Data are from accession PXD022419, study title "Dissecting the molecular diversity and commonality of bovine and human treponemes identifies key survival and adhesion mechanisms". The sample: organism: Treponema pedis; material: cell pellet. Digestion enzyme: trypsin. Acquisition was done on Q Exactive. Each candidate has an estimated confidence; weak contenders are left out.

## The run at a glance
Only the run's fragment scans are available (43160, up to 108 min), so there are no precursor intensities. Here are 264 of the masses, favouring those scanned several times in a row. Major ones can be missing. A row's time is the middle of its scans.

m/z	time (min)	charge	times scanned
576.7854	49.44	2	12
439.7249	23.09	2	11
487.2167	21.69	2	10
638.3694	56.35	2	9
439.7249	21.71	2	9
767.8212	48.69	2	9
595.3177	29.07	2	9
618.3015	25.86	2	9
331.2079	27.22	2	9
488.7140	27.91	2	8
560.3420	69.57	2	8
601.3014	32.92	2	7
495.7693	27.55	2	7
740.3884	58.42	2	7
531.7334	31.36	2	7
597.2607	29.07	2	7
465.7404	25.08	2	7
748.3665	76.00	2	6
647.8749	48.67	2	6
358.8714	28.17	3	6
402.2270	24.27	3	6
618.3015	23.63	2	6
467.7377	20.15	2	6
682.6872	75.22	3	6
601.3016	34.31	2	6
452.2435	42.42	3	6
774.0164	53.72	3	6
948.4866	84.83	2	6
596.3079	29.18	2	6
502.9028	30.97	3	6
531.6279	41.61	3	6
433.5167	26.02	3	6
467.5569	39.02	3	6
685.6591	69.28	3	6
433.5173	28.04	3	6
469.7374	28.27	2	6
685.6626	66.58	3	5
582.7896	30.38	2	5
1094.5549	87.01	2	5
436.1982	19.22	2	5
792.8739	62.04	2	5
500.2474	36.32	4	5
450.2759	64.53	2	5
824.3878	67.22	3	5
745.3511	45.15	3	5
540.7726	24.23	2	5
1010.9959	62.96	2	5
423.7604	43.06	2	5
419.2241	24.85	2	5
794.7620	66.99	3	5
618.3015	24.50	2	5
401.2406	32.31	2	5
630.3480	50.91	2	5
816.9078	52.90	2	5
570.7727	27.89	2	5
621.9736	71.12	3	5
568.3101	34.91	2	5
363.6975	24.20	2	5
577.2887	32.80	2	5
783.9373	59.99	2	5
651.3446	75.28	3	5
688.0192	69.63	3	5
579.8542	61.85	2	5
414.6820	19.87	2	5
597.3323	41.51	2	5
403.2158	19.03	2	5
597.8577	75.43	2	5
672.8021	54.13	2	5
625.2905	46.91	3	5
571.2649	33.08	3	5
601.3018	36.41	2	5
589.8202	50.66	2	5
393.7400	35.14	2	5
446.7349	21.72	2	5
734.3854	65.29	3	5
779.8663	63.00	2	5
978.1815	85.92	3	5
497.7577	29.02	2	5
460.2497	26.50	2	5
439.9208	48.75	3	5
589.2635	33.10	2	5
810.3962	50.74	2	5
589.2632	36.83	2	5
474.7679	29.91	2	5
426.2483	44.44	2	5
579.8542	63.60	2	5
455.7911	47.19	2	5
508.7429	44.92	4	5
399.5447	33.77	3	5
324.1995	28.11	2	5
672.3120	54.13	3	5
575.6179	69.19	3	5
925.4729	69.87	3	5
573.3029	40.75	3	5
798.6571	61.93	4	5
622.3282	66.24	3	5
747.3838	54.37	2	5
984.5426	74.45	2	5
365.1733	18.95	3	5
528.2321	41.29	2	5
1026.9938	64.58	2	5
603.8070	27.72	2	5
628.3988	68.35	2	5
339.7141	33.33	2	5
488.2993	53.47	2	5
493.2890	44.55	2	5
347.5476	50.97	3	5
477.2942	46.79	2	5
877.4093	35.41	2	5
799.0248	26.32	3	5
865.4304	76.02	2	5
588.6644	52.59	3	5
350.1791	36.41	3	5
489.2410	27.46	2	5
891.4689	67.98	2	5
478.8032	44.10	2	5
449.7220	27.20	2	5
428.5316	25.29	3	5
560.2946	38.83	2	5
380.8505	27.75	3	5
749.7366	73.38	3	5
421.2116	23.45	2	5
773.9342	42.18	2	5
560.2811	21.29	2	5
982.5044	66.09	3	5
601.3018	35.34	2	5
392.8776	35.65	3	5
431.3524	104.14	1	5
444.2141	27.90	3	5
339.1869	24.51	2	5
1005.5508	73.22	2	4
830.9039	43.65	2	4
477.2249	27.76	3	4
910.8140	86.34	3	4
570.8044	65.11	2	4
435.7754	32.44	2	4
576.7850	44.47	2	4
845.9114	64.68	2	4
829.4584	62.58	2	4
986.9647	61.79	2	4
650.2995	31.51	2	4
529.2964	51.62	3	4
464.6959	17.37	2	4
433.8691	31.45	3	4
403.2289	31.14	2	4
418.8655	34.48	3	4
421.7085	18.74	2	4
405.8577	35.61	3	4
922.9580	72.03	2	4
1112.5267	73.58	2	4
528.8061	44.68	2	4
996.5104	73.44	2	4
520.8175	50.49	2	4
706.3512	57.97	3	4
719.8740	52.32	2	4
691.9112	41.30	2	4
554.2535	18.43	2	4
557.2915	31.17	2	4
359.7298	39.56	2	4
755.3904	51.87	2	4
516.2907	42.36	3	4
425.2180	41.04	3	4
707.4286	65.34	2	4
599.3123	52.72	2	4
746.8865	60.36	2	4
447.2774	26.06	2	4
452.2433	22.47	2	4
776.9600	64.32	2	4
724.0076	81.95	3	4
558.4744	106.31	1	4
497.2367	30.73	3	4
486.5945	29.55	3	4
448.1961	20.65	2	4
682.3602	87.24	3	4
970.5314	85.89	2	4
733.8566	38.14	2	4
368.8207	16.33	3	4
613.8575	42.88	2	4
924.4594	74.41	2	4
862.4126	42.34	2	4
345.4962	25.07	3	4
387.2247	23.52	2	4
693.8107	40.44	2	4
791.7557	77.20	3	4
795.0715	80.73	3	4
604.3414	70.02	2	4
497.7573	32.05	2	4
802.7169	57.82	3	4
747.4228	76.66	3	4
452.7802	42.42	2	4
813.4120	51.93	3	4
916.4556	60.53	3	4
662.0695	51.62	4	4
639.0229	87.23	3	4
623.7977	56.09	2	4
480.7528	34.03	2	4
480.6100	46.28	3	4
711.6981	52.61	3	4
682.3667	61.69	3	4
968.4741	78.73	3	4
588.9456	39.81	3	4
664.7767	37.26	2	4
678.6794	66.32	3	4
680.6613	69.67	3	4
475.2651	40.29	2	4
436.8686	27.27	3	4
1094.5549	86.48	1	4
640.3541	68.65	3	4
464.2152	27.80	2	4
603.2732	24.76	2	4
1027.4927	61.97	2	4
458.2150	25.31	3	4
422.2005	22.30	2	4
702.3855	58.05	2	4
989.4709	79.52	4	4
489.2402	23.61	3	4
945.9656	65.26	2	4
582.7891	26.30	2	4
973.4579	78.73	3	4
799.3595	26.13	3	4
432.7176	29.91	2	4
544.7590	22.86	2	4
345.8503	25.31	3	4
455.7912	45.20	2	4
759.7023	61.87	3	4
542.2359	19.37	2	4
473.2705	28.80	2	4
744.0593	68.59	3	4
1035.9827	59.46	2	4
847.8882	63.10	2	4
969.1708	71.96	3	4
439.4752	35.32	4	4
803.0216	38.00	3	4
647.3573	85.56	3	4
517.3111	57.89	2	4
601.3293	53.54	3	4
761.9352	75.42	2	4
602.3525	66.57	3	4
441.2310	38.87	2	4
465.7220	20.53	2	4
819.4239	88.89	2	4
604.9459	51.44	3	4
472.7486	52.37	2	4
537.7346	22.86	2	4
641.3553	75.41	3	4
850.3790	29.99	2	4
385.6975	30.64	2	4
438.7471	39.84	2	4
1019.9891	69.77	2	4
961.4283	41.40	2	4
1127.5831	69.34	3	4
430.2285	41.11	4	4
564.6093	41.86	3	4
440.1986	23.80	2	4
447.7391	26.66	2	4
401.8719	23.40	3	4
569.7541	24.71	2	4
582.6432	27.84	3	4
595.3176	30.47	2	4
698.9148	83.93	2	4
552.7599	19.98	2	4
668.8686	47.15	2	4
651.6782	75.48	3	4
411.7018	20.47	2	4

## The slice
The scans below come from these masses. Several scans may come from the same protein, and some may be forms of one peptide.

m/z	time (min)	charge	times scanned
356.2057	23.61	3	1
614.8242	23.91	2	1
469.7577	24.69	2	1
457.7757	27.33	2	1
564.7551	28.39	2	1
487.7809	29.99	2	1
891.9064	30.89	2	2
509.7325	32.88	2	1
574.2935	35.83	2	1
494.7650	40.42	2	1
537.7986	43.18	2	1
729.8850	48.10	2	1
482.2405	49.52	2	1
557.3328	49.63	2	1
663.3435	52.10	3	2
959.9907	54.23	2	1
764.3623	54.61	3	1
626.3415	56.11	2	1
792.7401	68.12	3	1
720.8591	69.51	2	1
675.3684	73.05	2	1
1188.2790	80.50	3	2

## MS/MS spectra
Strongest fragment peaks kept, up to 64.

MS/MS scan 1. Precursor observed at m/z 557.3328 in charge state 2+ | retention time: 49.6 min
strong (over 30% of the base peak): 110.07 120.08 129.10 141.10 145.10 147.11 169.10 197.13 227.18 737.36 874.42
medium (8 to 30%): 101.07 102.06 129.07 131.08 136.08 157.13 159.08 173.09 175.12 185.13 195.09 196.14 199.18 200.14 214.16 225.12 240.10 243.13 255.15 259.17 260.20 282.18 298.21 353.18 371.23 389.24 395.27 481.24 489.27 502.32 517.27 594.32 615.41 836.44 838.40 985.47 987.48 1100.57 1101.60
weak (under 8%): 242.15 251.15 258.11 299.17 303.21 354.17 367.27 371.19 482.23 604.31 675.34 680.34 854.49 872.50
Matches:
1. QLEQLLEIK (prob. 99%)
Explained peaks: 101.07 -> a1, 102.06 -> Imm-E, 129.10 -> y1-H2O, 147.11 -> y1, 214.16 -> a2, 225.12 -> b2-NH3, 242.15 -> b2, 260.20 -> y2, 353.18 -> b3-H2O, 354.17 -> b3-NH3, 371.19 -> b3, 371.23 -> y3-H2O, 389.24 -> y3, 481.24 -> b4-H2O, 482.23 -> b4-NH3, 502.32 -> y4, 594.32 -> b5-H2O, 615.41 -> y5, 836.44 -> b7-H2O, 854.49 -> y7-H2O, 872.50 -> y7
Likely co-fragmented peptide: TAPAILLIHGYTGSPR (3+), giving 173.09 -> b2, 175.12 -> y1, 517.27 -> y5, 680.34 -> y6, 737.36 -> y7, 874.42 -> y8

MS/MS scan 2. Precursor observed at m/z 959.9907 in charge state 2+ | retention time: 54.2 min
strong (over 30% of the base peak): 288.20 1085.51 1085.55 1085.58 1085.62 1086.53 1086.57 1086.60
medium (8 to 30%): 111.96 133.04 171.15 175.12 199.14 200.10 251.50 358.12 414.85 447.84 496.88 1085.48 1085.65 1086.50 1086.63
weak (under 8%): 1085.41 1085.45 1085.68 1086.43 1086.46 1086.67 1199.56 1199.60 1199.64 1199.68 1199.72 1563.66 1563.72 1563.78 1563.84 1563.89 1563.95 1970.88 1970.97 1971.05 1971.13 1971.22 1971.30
Matches:
1. VVSAGC(+57.02)FLPLSEQQDIR (prob. 90%)
Explained peaks: 133.04 -> Imm-C(cam), 171.15 -> a2, 175.12 -> y1, 199.14 -> b2, 288.20 -> y2, 1085.55 -> y9

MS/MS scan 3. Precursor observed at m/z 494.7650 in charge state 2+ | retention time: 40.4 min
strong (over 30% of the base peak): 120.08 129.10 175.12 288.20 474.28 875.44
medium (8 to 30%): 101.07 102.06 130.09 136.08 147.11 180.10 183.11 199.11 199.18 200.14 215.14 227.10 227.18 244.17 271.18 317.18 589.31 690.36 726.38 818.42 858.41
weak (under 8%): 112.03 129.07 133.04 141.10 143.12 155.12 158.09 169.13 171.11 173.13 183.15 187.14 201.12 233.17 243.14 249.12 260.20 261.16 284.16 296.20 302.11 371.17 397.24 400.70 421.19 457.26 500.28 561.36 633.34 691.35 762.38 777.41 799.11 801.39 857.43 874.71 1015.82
Matches:
1. IGQTDWLR (prob. 99%)
Explained peaks: 143.12 -> a2, 158.09 -> y1-NH3, 171.11 -> b2, 175.12 -> y1, 271.18 -> a3, 288.20 -> y2, 302.11 -> internal DW, 400.70 -> y6-H2O(2+), 457.26 -> y3-NH3, 474.28 -> y3, 589.31 -> y4, 690.36 -> y5, 801.39 -> y6-NH3, 818.42 -> y6, 857.43 -> y7-H2O, 858.41 -> y7-NH3, 875.44 -> y7

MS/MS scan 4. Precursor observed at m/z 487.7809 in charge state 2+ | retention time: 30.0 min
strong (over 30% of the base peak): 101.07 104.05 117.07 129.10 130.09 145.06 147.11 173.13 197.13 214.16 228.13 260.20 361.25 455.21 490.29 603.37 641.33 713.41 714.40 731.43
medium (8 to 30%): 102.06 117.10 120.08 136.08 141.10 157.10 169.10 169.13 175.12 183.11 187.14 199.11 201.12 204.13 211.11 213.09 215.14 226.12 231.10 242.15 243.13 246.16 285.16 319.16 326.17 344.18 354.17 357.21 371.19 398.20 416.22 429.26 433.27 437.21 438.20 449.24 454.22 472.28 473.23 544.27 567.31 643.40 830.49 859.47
Matches:
1. SGVQIETIK (prob. 99%)
Explained peaks: 101.07 -> Imm-Q, 102.06 -> Imm-E, 117.07 -> a2, 129.10 -> y1-H2O, 130.09 -> y1-NH3, 145.06 -> b2, 147.11 -> y1, 226.12 -> b3-H2O, 260.20 -> y2, 285.16 -> internal GVQ, 326.17 -> internal IET-H2O, 344.18 -> internal IET, 357.21 -> y6-H2O(2+), 361.25 -> y3, 371.19 -> internal QIE, 490.29 -> y4, 603.37 -> y5, 713.41 -> y6-H2O, 714.40 -> y6-NH3, 731.43 -> y6, 830.49 -> y7

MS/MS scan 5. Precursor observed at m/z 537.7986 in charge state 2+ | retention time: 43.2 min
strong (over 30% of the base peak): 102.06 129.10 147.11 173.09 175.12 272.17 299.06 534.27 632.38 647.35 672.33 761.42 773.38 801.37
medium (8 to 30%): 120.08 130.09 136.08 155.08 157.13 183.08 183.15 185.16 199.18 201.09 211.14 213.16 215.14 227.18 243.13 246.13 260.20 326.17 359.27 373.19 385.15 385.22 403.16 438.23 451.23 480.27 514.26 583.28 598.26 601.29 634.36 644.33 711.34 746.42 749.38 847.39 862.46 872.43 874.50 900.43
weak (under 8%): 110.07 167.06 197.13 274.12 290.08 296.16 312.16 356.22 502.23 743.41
Matches:
1. EALEC(+57.02)IVIK (prob. 99%)
Explained peaks: 102.06 -> a1, 129.10 -> y1-H2O, 130.09 -> y1-NH3, 147.11 -> y1, 173.09 -> a2, 183.08 -> b2-H2O, 201.09 -> b2, 260.20 -> y2, 296.16 -> b3-H2O, 359.27 -> y3, 373.19 -> internal C(+57.02)IV, 385.15 -> internal LEC(+57.02)-H2O, 403.16 -> internal LEC(+57.02), 502.23 -> internal EC(+57.02)IV, 632.38 -> y5, 743.41 -> y6-H2O, 761.42 -> y6, 874.50 -> y7
Likely co-fragmented peptide: RLDESAEVIM(+15.99)FER (3+), giving 175.12 -> y1, 385.22 -> b3, 451.23 -> y3, 514.26 -> b4, 598.26 -> y4, 601.29 -> b5, 672.33 -> b6, 711.34 -> y5, 801.37 -> b7

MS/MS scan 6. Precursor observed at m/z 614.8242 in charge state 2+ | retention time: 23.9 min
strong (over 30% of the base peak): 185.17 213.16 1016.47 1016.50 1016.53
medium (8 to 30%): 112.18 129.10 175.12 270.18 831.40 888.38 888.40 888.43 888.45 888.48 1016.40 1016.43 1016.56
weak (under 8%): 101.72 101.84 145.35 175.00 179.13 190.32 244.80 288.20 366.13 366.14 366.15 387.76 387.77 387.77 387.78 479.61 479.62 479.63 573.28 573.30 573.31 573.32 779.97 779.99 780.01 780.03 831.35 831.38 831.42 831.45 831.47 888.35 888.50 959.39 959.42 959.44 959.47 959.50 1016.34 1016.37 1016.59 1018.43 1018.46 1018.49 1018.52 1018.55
Matches:
1. VIGAGGGGSNAVNR (prob. 90%)
Explained peaks: 175.12 -> y1, 185.17 -> a2, 213.16 -> b2, 270.18 -> b3, 573.31 -> y5, 831.40 -> y9, 888.43 -> y10, 959.47 -> y11, 1016.50 -> y12

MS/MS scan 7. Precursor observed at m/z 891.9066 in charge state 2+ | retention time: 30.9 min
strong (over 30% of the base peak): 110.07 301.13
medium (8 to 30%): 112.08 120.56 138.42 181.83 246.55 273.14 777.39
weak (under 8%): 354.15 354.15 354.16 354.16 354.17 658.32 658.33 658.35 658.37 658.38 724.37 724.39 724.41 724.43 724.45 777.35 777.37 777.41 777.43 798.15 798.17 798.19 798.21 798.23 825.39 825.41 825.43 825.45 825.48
Matches: unknown

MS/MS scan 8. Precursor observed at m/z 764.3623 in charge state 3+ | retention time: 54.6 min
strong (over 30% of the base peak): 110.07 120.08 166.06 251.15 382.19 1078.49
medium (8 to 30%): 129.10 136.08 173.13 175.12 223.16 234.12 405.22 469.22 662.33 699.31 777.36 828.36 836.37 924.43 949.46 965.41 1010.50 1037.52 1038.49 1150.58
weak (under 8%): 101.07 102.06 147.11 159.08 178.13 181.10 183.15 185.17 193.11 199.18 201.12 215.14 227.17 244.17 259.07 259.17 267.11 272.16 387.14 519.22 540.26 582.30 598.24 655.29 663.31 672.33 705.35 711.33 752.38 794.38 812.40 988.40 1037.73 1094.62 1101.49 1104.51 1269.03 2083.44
Matches: none found

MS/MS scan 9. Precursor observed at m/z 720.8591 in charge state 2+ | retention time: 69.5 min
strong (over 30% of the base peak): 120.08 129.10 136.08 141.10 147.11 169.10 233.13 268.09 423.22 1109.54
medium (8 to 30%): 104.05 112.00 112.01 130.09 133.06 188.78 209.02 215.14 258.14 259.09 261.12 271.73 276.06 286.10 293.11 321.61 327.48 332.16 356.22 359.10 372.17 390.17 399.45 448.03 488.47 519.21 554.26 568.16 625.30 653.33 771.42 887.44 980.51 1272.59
Matches:
1. APYEEIIAMFEK (prob. 99%)
Explained peaks: 104.05 -> Imm-M, 120.08 -> Imm-F, 129.10 -> y1-H2O, 130.09 -> y1-NH3, 136.08 -> Imm-Y, 141.10 -> a2, 147.11 -> y1, 169.10 -> b2, 233.13 -> internal PY-CO, 258.14 -> y2-H2O, 259.09 -> internal EE, 261.12 -> internal PY, 293.11 -> internal YE, 332.16 -> b3, 356.22 -> internal EII, 372.17 -> internal EEI, 390.17 -> internal PYE, 423.22 -> y3, 519.21 -> internal PYEE, 554.26 -> y4, 625.30 -> y5, 887.44 -> b8, 980.51 -> y8, 1109.54 -> y9, 1272.59 -> y10

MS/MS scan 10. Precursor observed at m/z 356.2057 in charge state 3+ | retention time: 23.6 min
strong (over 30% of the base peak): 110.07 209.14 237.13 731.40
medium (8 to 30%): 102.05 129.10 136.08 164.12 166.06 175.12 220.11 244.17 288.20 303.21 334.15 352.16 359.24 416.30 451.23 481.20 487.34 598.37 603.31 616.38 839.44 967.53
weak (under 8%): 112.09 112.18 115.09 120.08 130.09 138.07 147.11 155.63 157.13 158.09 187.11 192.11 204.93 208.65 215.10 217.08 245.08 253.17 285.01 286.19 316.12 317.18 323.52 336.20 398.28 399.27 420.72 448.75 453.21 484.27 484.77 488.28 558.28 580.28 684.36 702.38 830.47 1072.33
Matches:
1. VHVDEALRK (prob. 99%)
Explained peaks: 102.05 -> Imm-E, 110.07 -> Imm-H, 112.09 -> Imm-R-NH3, 129.10 -> y1-H2O, 130.09 -> y1-NH3, 147.11 -> y1, 187.11 -> internal VD-CO, 208.65 -> y3(2+), 209.14 -> a2, 215.10 -> internal VD, 217.08 -> internal DE-CO, 237.13 -> b2, 244.17 -> y4(2+), 245.08 -> internal DE, 286.19 -> y2-NH3, 303.21 -> y2, 316.12 -> internal DEA, 336.20 -> b3, 352.16 -> internal HVD, 399.27 -> y3-NH3, 416.30 -> y3, 451.23 -> b4, 481.20 -> internal HVDE, 484.27 -> y8(2+), 487.34 -> y4, 580.28 -> b5, 598.37 -> y5-H2O, 616.38 -> y5, 731.40 -> y6, 830.47 -> y7, 967.53 -> y8

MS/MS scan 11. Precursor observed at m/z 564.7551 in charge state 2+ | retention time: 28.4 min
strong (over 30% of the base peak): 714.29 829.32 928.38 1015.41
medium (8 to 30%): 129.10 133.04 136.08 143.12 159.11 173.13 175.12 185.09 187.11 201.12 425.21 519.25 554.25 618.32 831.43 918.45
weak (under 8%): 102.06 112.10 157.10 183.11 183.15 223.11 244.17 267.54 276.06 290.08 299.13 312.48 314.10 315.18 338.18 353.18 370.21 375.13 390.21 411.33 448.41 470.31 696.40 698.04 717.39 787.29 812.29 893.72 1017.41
Matches:
1. ISVDC(+57.02)ESYR (prob. 99%)
Explained peaks: 102.06 -> Imm-E, 133.04 -> Imm-C(cam), 136.08 -> Imm-Y, 159.11 -> internal SV-CO, 173.13 -> a2, 175.12 -> y1, 183.11 -> b2-H2O, 187.11 -> internal SV, 201.12 -> b2, 276.06 -> internal DC(+57.02), 290.08 -> internal C(+57.02)E, 338.18 -> y2, 375.13 -> internal VDC(+57.02), 425.21 -> y3, 554.25 -> y4, 714.29 -> y5, 812.29 -> y6-NH3, 829.32 -> y6, 928.38 -> y7, 1015.41 -> y8

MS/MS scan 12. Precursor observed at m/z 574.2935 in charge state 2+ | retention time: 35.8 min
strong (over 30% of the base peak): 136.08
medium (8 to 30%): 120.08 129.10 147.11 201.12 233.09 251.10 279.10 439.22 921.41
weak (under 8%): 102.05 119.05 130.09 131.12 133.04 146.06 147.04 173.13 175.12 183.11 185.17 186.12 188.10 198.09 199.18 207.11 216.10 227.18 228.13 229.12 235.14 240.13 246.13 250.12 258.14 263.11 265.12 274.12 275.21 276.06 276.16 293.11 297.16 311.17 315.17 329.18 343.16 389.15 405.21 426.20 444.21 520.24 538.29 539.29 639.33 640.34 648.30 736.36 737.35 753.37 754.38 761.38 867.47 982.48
Matches:
1. LLC(+57.02)LQDETR (prob. 90%)
Explained peaks: 102.05 -> Imm-E, 133.04 -> Imm-C(cam), 175.12 -> y1, 199.18 -> a2, 227.18 -> b2, 405.21 -> y3, 520.24 -> y4, 648.30 -> y5, 761.38 -> y6, 921.41 -> y7

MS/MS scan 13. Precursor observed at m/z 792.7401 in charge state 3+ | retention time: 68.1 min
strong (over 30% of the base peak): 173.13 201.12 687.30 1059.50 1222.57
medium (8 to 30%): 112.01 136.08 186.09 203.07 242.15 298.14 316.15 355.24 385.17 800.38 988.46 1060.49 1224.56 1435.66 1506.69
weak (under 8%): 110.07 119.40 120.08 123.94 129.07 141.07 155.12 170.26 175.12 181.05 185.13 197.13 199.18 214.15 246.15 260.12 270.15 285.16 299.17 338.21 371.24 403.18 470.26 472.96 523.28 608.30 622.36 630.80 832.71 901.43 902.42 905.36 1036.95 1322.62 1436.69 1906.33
Matches:
1. SLDSIQLLANVYASTIGC(+57.02)SHAR (prob. 99%)
Explained peaks: 110.07 -> Imm-H, 136.08 -> Imm-Y, 173.13 -> a2, 175.12 -> y1, 185.13 -> internal LA, 186.09 -> internal AN, 201.12 -> b2, 203.07 -> internal DS, 214.15 -> internal IQ-CO, 242.15 -> internal IQ, 246.15 -> y2, 285.16 -> internal ANV, 298.14 -> b3-H2O, 299.17 -> internal LAN, 316.15 -> b3, 355.24 -> internal IQL, 385.17 -> b4-H2O, 403.18 -> b4, 470.26 -> y4, 687.30 -> y6, 800.38 -> y7, 901.43 -> y8, 988.46 -> y9, 1059.50 -> y10, 1222.57 -> y11, 1435.66 -> y13, 1506.69 -> y14

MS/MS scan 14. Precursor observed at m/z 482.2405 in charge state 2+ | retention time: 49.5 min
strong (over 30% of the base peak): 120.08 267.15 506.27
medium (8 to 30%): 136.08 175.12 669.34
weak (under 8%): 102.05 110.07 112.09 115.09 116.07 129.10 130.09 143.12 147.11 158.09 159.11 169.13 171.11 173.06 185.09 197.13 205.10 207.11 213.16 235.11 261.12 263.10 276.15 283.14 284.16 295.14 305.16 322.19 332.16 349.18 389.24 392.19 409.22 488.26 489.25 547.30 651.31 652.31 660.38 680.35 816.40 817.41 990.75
Matches:
1. FFYPSFR (prob. 99%)
Explained peaks: 112.09 -> Imm-R-NH3, 120.08 -> Imm-F, 136.08 -> Imm-Y, 158.09 -> y1-NH3, 175.12 -> y1, 185.09 -> internal PS, 207.11 -> internal SF-CO, 235.11 -> internal SF, 261.12 -> internal YP, 267.15 -> a2, 295.14 -> b2, 305.16 -> y2-NH3, 322.19 -> y2, 332.16 -> internal PSF, 392.19 -> y3-NH3, 409.22 -> y3, 488.26 -> y4-H2O, 489.25 -> y4-NH3, 506.27 -> y4, 652.31 -> y5-NH3, 669.34 -> y5

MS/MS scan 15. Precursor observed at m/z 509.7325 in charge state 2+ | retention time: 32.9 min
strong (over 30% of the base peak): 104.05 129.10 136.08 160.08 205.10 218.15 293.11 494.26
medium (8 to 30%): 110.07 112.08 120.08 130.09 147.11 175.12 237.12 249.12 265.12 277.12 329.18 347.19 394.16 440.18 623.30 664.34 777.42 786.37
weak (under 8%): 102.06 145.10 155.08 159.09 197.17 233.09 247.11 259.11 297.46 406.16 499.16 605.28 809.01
Matches:
1. MTYEFEAK (prob. 99%)
Explained peaks: 102.06 -> Imm-E, 104.05 -> Imm-M, 120.08 -> Imm-F, 129.10 -> y1-H2O, 130.09 -> y1-NH3, 136.08 -> Imm-Y, 147.11 -> y1, 205.10 -> a2, 218.15 -> y2, 233.09 -> b2, 237.12 -> internal TY-CO, 247.11 -> internal TY-H2O, 249.12 -> internal EF-CO, 259.11 -> internal EF-H2O, 265.12 -> internal TY, 277.12 -> internal EF, 293.11 -> internal YE, 329.18 -> y3-H2O, 347.19 -> y3, 394.16 -> internal TYE, 406.16 -> internal EFE, 440.18 -> internal YEF, 494.26 -> y4, 623.30 -> y5, 786.37 -> y6

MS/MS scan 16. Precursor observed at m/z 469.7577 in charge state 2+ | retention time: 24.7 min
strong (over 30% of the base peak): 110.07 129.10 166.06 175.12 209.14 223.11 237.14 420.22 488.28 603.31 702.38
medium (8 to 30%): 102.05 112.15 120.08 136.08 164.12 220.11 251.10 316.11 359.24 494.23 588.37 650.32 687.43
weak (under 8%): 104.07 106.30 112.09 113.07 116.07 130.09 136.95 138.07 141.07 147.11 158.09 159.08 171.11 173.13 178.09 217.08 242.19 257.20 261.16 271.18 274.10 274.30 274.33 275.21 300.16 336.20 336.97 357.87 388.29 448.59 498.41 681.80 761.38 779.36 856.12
Against scan 10, this peptide measures about 128.09 Da lighter. Recurring here: that scan's b2 and b3. Moved by the same mass: that scan's y2 to 175.12 (y1 here), y4 to 359.24 (y3 here), y5 to 488.28 (y4 here), y6 to 603.31 (y5 here), y7 to 702.38 (y6 here).
Matches:
1. VHVDEALR (prob. 99%)
Explained peaks: 102.05 -> Imm-E, 110.07 -> Imm-H, 112.09 -> Imm-R-NH3, 158.09 -> y1-NH3, 175.12 -> y1, 209.14 -> a2, 237.14 -> b2, 271.18 -> y2-NH3, 316.11 -> internal DEA, 336.20 -> b3, 359.24 -> y3, 420.22 -> y7(2+), 488.28 -> y4, 603.31 -> y5, 702.38 -> y6

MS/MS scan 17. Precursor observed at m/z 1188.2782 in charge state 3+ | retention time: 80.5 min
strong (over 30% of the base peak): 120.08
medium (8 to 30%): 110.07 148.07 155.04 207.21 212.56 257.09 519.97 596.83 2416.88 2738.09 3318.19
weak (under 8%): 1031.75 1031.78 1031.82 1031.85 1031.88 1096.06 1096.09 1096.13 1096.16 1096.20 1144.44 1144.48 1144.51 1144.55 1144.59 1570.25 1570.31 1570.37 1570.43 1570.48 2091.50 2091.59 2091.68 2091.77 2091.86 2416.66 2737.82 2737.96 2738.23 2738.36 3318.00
Matches: no peptide assigned

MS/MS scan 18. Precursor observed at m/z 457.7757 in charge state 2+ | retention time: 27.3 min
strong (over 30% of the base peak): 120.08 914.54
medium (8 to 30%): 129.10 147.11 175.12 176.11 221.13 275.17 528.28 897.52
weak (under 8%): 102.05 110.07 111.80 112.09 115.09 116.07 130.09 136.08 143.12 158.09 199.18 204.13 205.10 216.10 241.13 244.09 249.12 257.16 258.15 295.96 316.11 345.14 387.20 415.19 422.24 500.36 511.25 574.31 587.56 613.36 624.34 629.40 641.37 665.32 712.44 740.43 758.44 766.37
Matches:
1. REELLVR (prob. 99%)
Explained peaks: 102.05 -> Imm-E, 112.09 -> Imm-R-NH3, 158.09 -> y1-NH3, 175.12 -> y1, 257.16 -> y2-NH3, 387.20 -> a3, 415.19 -> b3, 500.36 -> y4, 511.25 -> b4-NH3, 528.28 -> b4, 613.36 -> a5, 624.34 -> b5-NH3, 629.40 -> y5, 641.37 -> b5, 712.44 -> a6, 740.43 -> b6, 758.44 -> y6, 914.54 -> parent

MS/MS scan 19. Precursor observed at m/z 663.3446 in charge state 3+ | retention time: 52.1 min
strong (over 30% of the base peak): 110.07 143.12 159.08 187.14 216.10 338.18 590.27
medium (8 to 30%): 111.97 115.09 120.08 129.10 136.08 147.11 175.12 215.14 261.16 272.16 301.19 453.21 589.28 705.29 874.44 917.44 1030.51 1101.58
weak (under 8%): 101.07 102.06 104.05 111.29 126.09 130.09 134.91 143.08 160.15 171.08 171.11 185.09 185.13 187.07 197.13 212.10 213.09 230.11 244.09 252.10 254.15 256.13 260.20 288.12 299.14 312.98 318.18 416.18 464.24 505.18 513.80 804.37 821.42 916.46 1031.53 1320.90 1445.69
Matches: none found

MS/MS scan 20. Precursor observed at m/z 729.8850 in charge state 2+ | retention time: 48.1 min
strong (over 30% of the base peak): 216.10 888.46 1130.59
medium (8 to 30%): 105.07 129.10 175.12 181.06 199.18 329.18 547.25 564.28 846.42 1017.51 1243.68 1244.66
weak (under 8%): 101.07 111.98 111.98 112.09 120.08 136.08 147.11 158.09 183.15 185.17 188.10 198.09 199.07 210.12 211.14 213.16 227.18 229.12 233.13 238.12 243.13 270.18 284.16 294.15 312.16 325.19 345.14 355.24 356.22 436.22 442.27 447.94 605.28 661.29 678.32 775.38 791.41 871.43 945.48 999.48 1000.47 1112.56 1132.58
Matches:
1. SQLLEPLNPYER (prob. 99%)
Explained peaks: 101.07 -> Imm-Q, 112.09 -> Imm-R-NH3, 136.08 -> Imm-Y, 158.09 -> y1-NH3, 175.12 -> y1, 183.15 -> internal PL-CO, 188.10 -> a2, 198.09 -> b2-H2O, 199.07 -> b2-NH3, 199.18 -> internal LL-CO, 211.14 -> internal PL, 216.10 -> b2, 227.18 -> internal LL, 243.13 -> internal LE, 312.16 -> b3-NH3, 325.19 -> internal PLN, 329.18 -> b3, 355.24 -> internal QLL, 436.22 -> y7-NH3(2+), 442.27 -> b4, 547.25 -> y4-NH3, 564.28 -> y4, 661.29 -> y5-NH3, 678.32 -> y5, 791.41 -> y6, 871.43 -> y7-NH3, 888.46 -> y7, 999.48 -> y8-H2O, 1000.47 -> y8-NH3, 1017.51 -> y8, 1130.59 -> y9, 1243.68 -> y10

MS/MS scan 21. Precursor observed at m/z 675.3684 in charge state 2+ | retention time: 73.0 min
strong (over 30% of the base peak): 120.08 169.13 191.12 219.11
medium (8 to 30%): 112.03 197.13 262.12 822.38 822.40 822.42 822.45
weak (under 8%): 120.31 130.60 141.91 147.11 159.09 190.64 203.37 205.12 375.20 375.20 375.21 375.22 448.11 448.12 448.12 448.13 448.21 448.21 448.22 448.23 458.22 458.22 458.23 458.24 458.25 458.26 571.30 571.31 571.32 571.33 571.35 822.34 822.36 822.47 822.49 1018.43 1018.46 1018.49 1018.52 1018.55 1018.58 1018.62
Matches:
1. AFLPVFNLWDK (prob. 95%)
Explained peaks: 120.08 -> Imm-F, 147.11 -> y1, 159.09 -> Imm-W, 169.13 -> internal PV-CO, 191.12 -> a2, 197.13 -> internal PV, 219.11 -> b2, 262.12 -> internal FN, 375.20 -> internal FNL, 448.21 -> y3, 571.32 -> internal PVFNL, 822.42 -> y6, 1018.52 -> y8

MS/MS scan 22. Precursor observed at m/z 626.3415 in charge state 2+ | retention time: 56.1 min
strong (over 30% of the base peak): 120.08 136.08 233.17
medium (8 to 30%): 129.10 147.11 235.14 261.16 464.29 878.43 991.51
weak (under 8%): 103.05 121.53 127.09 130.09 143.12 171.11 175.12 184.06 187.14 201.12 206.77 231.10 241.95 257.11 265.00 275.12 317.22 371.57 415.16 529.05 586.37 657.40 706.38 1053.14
Matches:
1. IFLGDGNAFGLK (prob. 99%)
Explained peaks: 120.08 -> Imm-F, 129.10 -> y1-H2O, 130.09 -> y1-NH3, 143.12 -> internal LG-CO, 147.11 -> y1, 171.11 -> internal LG, 233.17 -> a2, 261.16 -> b2, 317.22 -> y3, 464.29 -> y4, 706.38 -> y7, 878.43 -> y9, 991.51 -> y10

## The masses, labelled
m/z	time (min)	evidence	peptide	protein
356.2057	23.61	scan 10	VHVDEALRK	khpB
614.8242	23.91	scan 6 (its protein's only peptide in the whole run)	VIGAGGGGSNAVNR	ftsZ (rests on one peptide)
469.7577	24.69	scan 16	VHVDEALR	khpB
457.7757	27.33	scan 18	REELLVR	khpB
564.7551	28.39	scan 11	ISVDC(+57.02)ESYR	khpB
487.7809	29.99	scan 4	SGVQIETIK	fusA
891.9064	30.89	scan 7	no label	-
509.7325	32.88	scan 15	MTYEFEAK	khpB
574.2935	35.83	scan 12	LLC(+57.02)LQDETR	GntR family transcriptional regulator (S5ZTR7)
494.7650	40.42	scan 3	IGQTDWLR	dacA
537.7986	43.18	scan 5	EALEC(+57.02)IVIK	GntR family transcriptional regulator (S5ZTR7)
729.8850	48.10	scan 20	SQLLEPLNPYER	khpB
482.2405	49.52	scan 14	FFYPSFR	Outer membrane protein beta-barrel domain-containing protein (S6A2T7)
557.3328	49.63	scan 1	QLEQLLEIK	dacA
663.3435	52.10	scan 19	no label	-
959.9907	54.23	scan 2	VVSAGC(+57.02)FLPLSEQQDIR	dacA
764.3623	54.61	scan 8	no label	-
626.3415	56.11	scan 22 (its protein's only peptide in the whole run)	IFLGDGNAFGLK	Radical SAM protein (S5ZNR2) (rests on one peptide)
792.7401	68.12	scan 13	SLDSIQLLANVYASTIGC(+57.02)SHAR	khpB
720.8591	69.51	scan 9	APYEEIIAMFEK	GntR family transcriptional regulator (S5ZTR7)
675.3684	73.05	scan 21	AFLPVFNLWDK	Outer membrane protein beta-barrel domain-containing protein (S6A2T7)
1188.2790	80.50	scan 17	no label	-

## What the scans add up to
- Scans 1, 2 and 3: 3 peptides of Diadenylate cyclase (dacA, S6A1H2, Treponema pedis). These scans cover residues 95-102, 180-196 and 247-255 of its 275 residues.
- Scans 5, 9 and 12: 3 peptides of GntR family transcriptional regulator (TPE_1039, S5ZTR7, Treponema pedis). These scans cover residues 87-95, 123-134 and 164-172 of its 218 residues.
- Scans 10, 11, 13, 15, 16, 18 and 20: 7 peptides of RNA-binding protein KhpB (khpB, S6A2C2, Treponema pedis). These scans cover residues 1-8, 50-58, 136-166, 169-175 and 190-201 of its 234 residues.
- Scans 14 and 21: 2 peptides of Outer membrane protein beta-barrel domain-containing protein (TPE_0460, S6A2T7, Treponema pedis). These scans cover residues 213-219 and 238-248 of its 271 residues.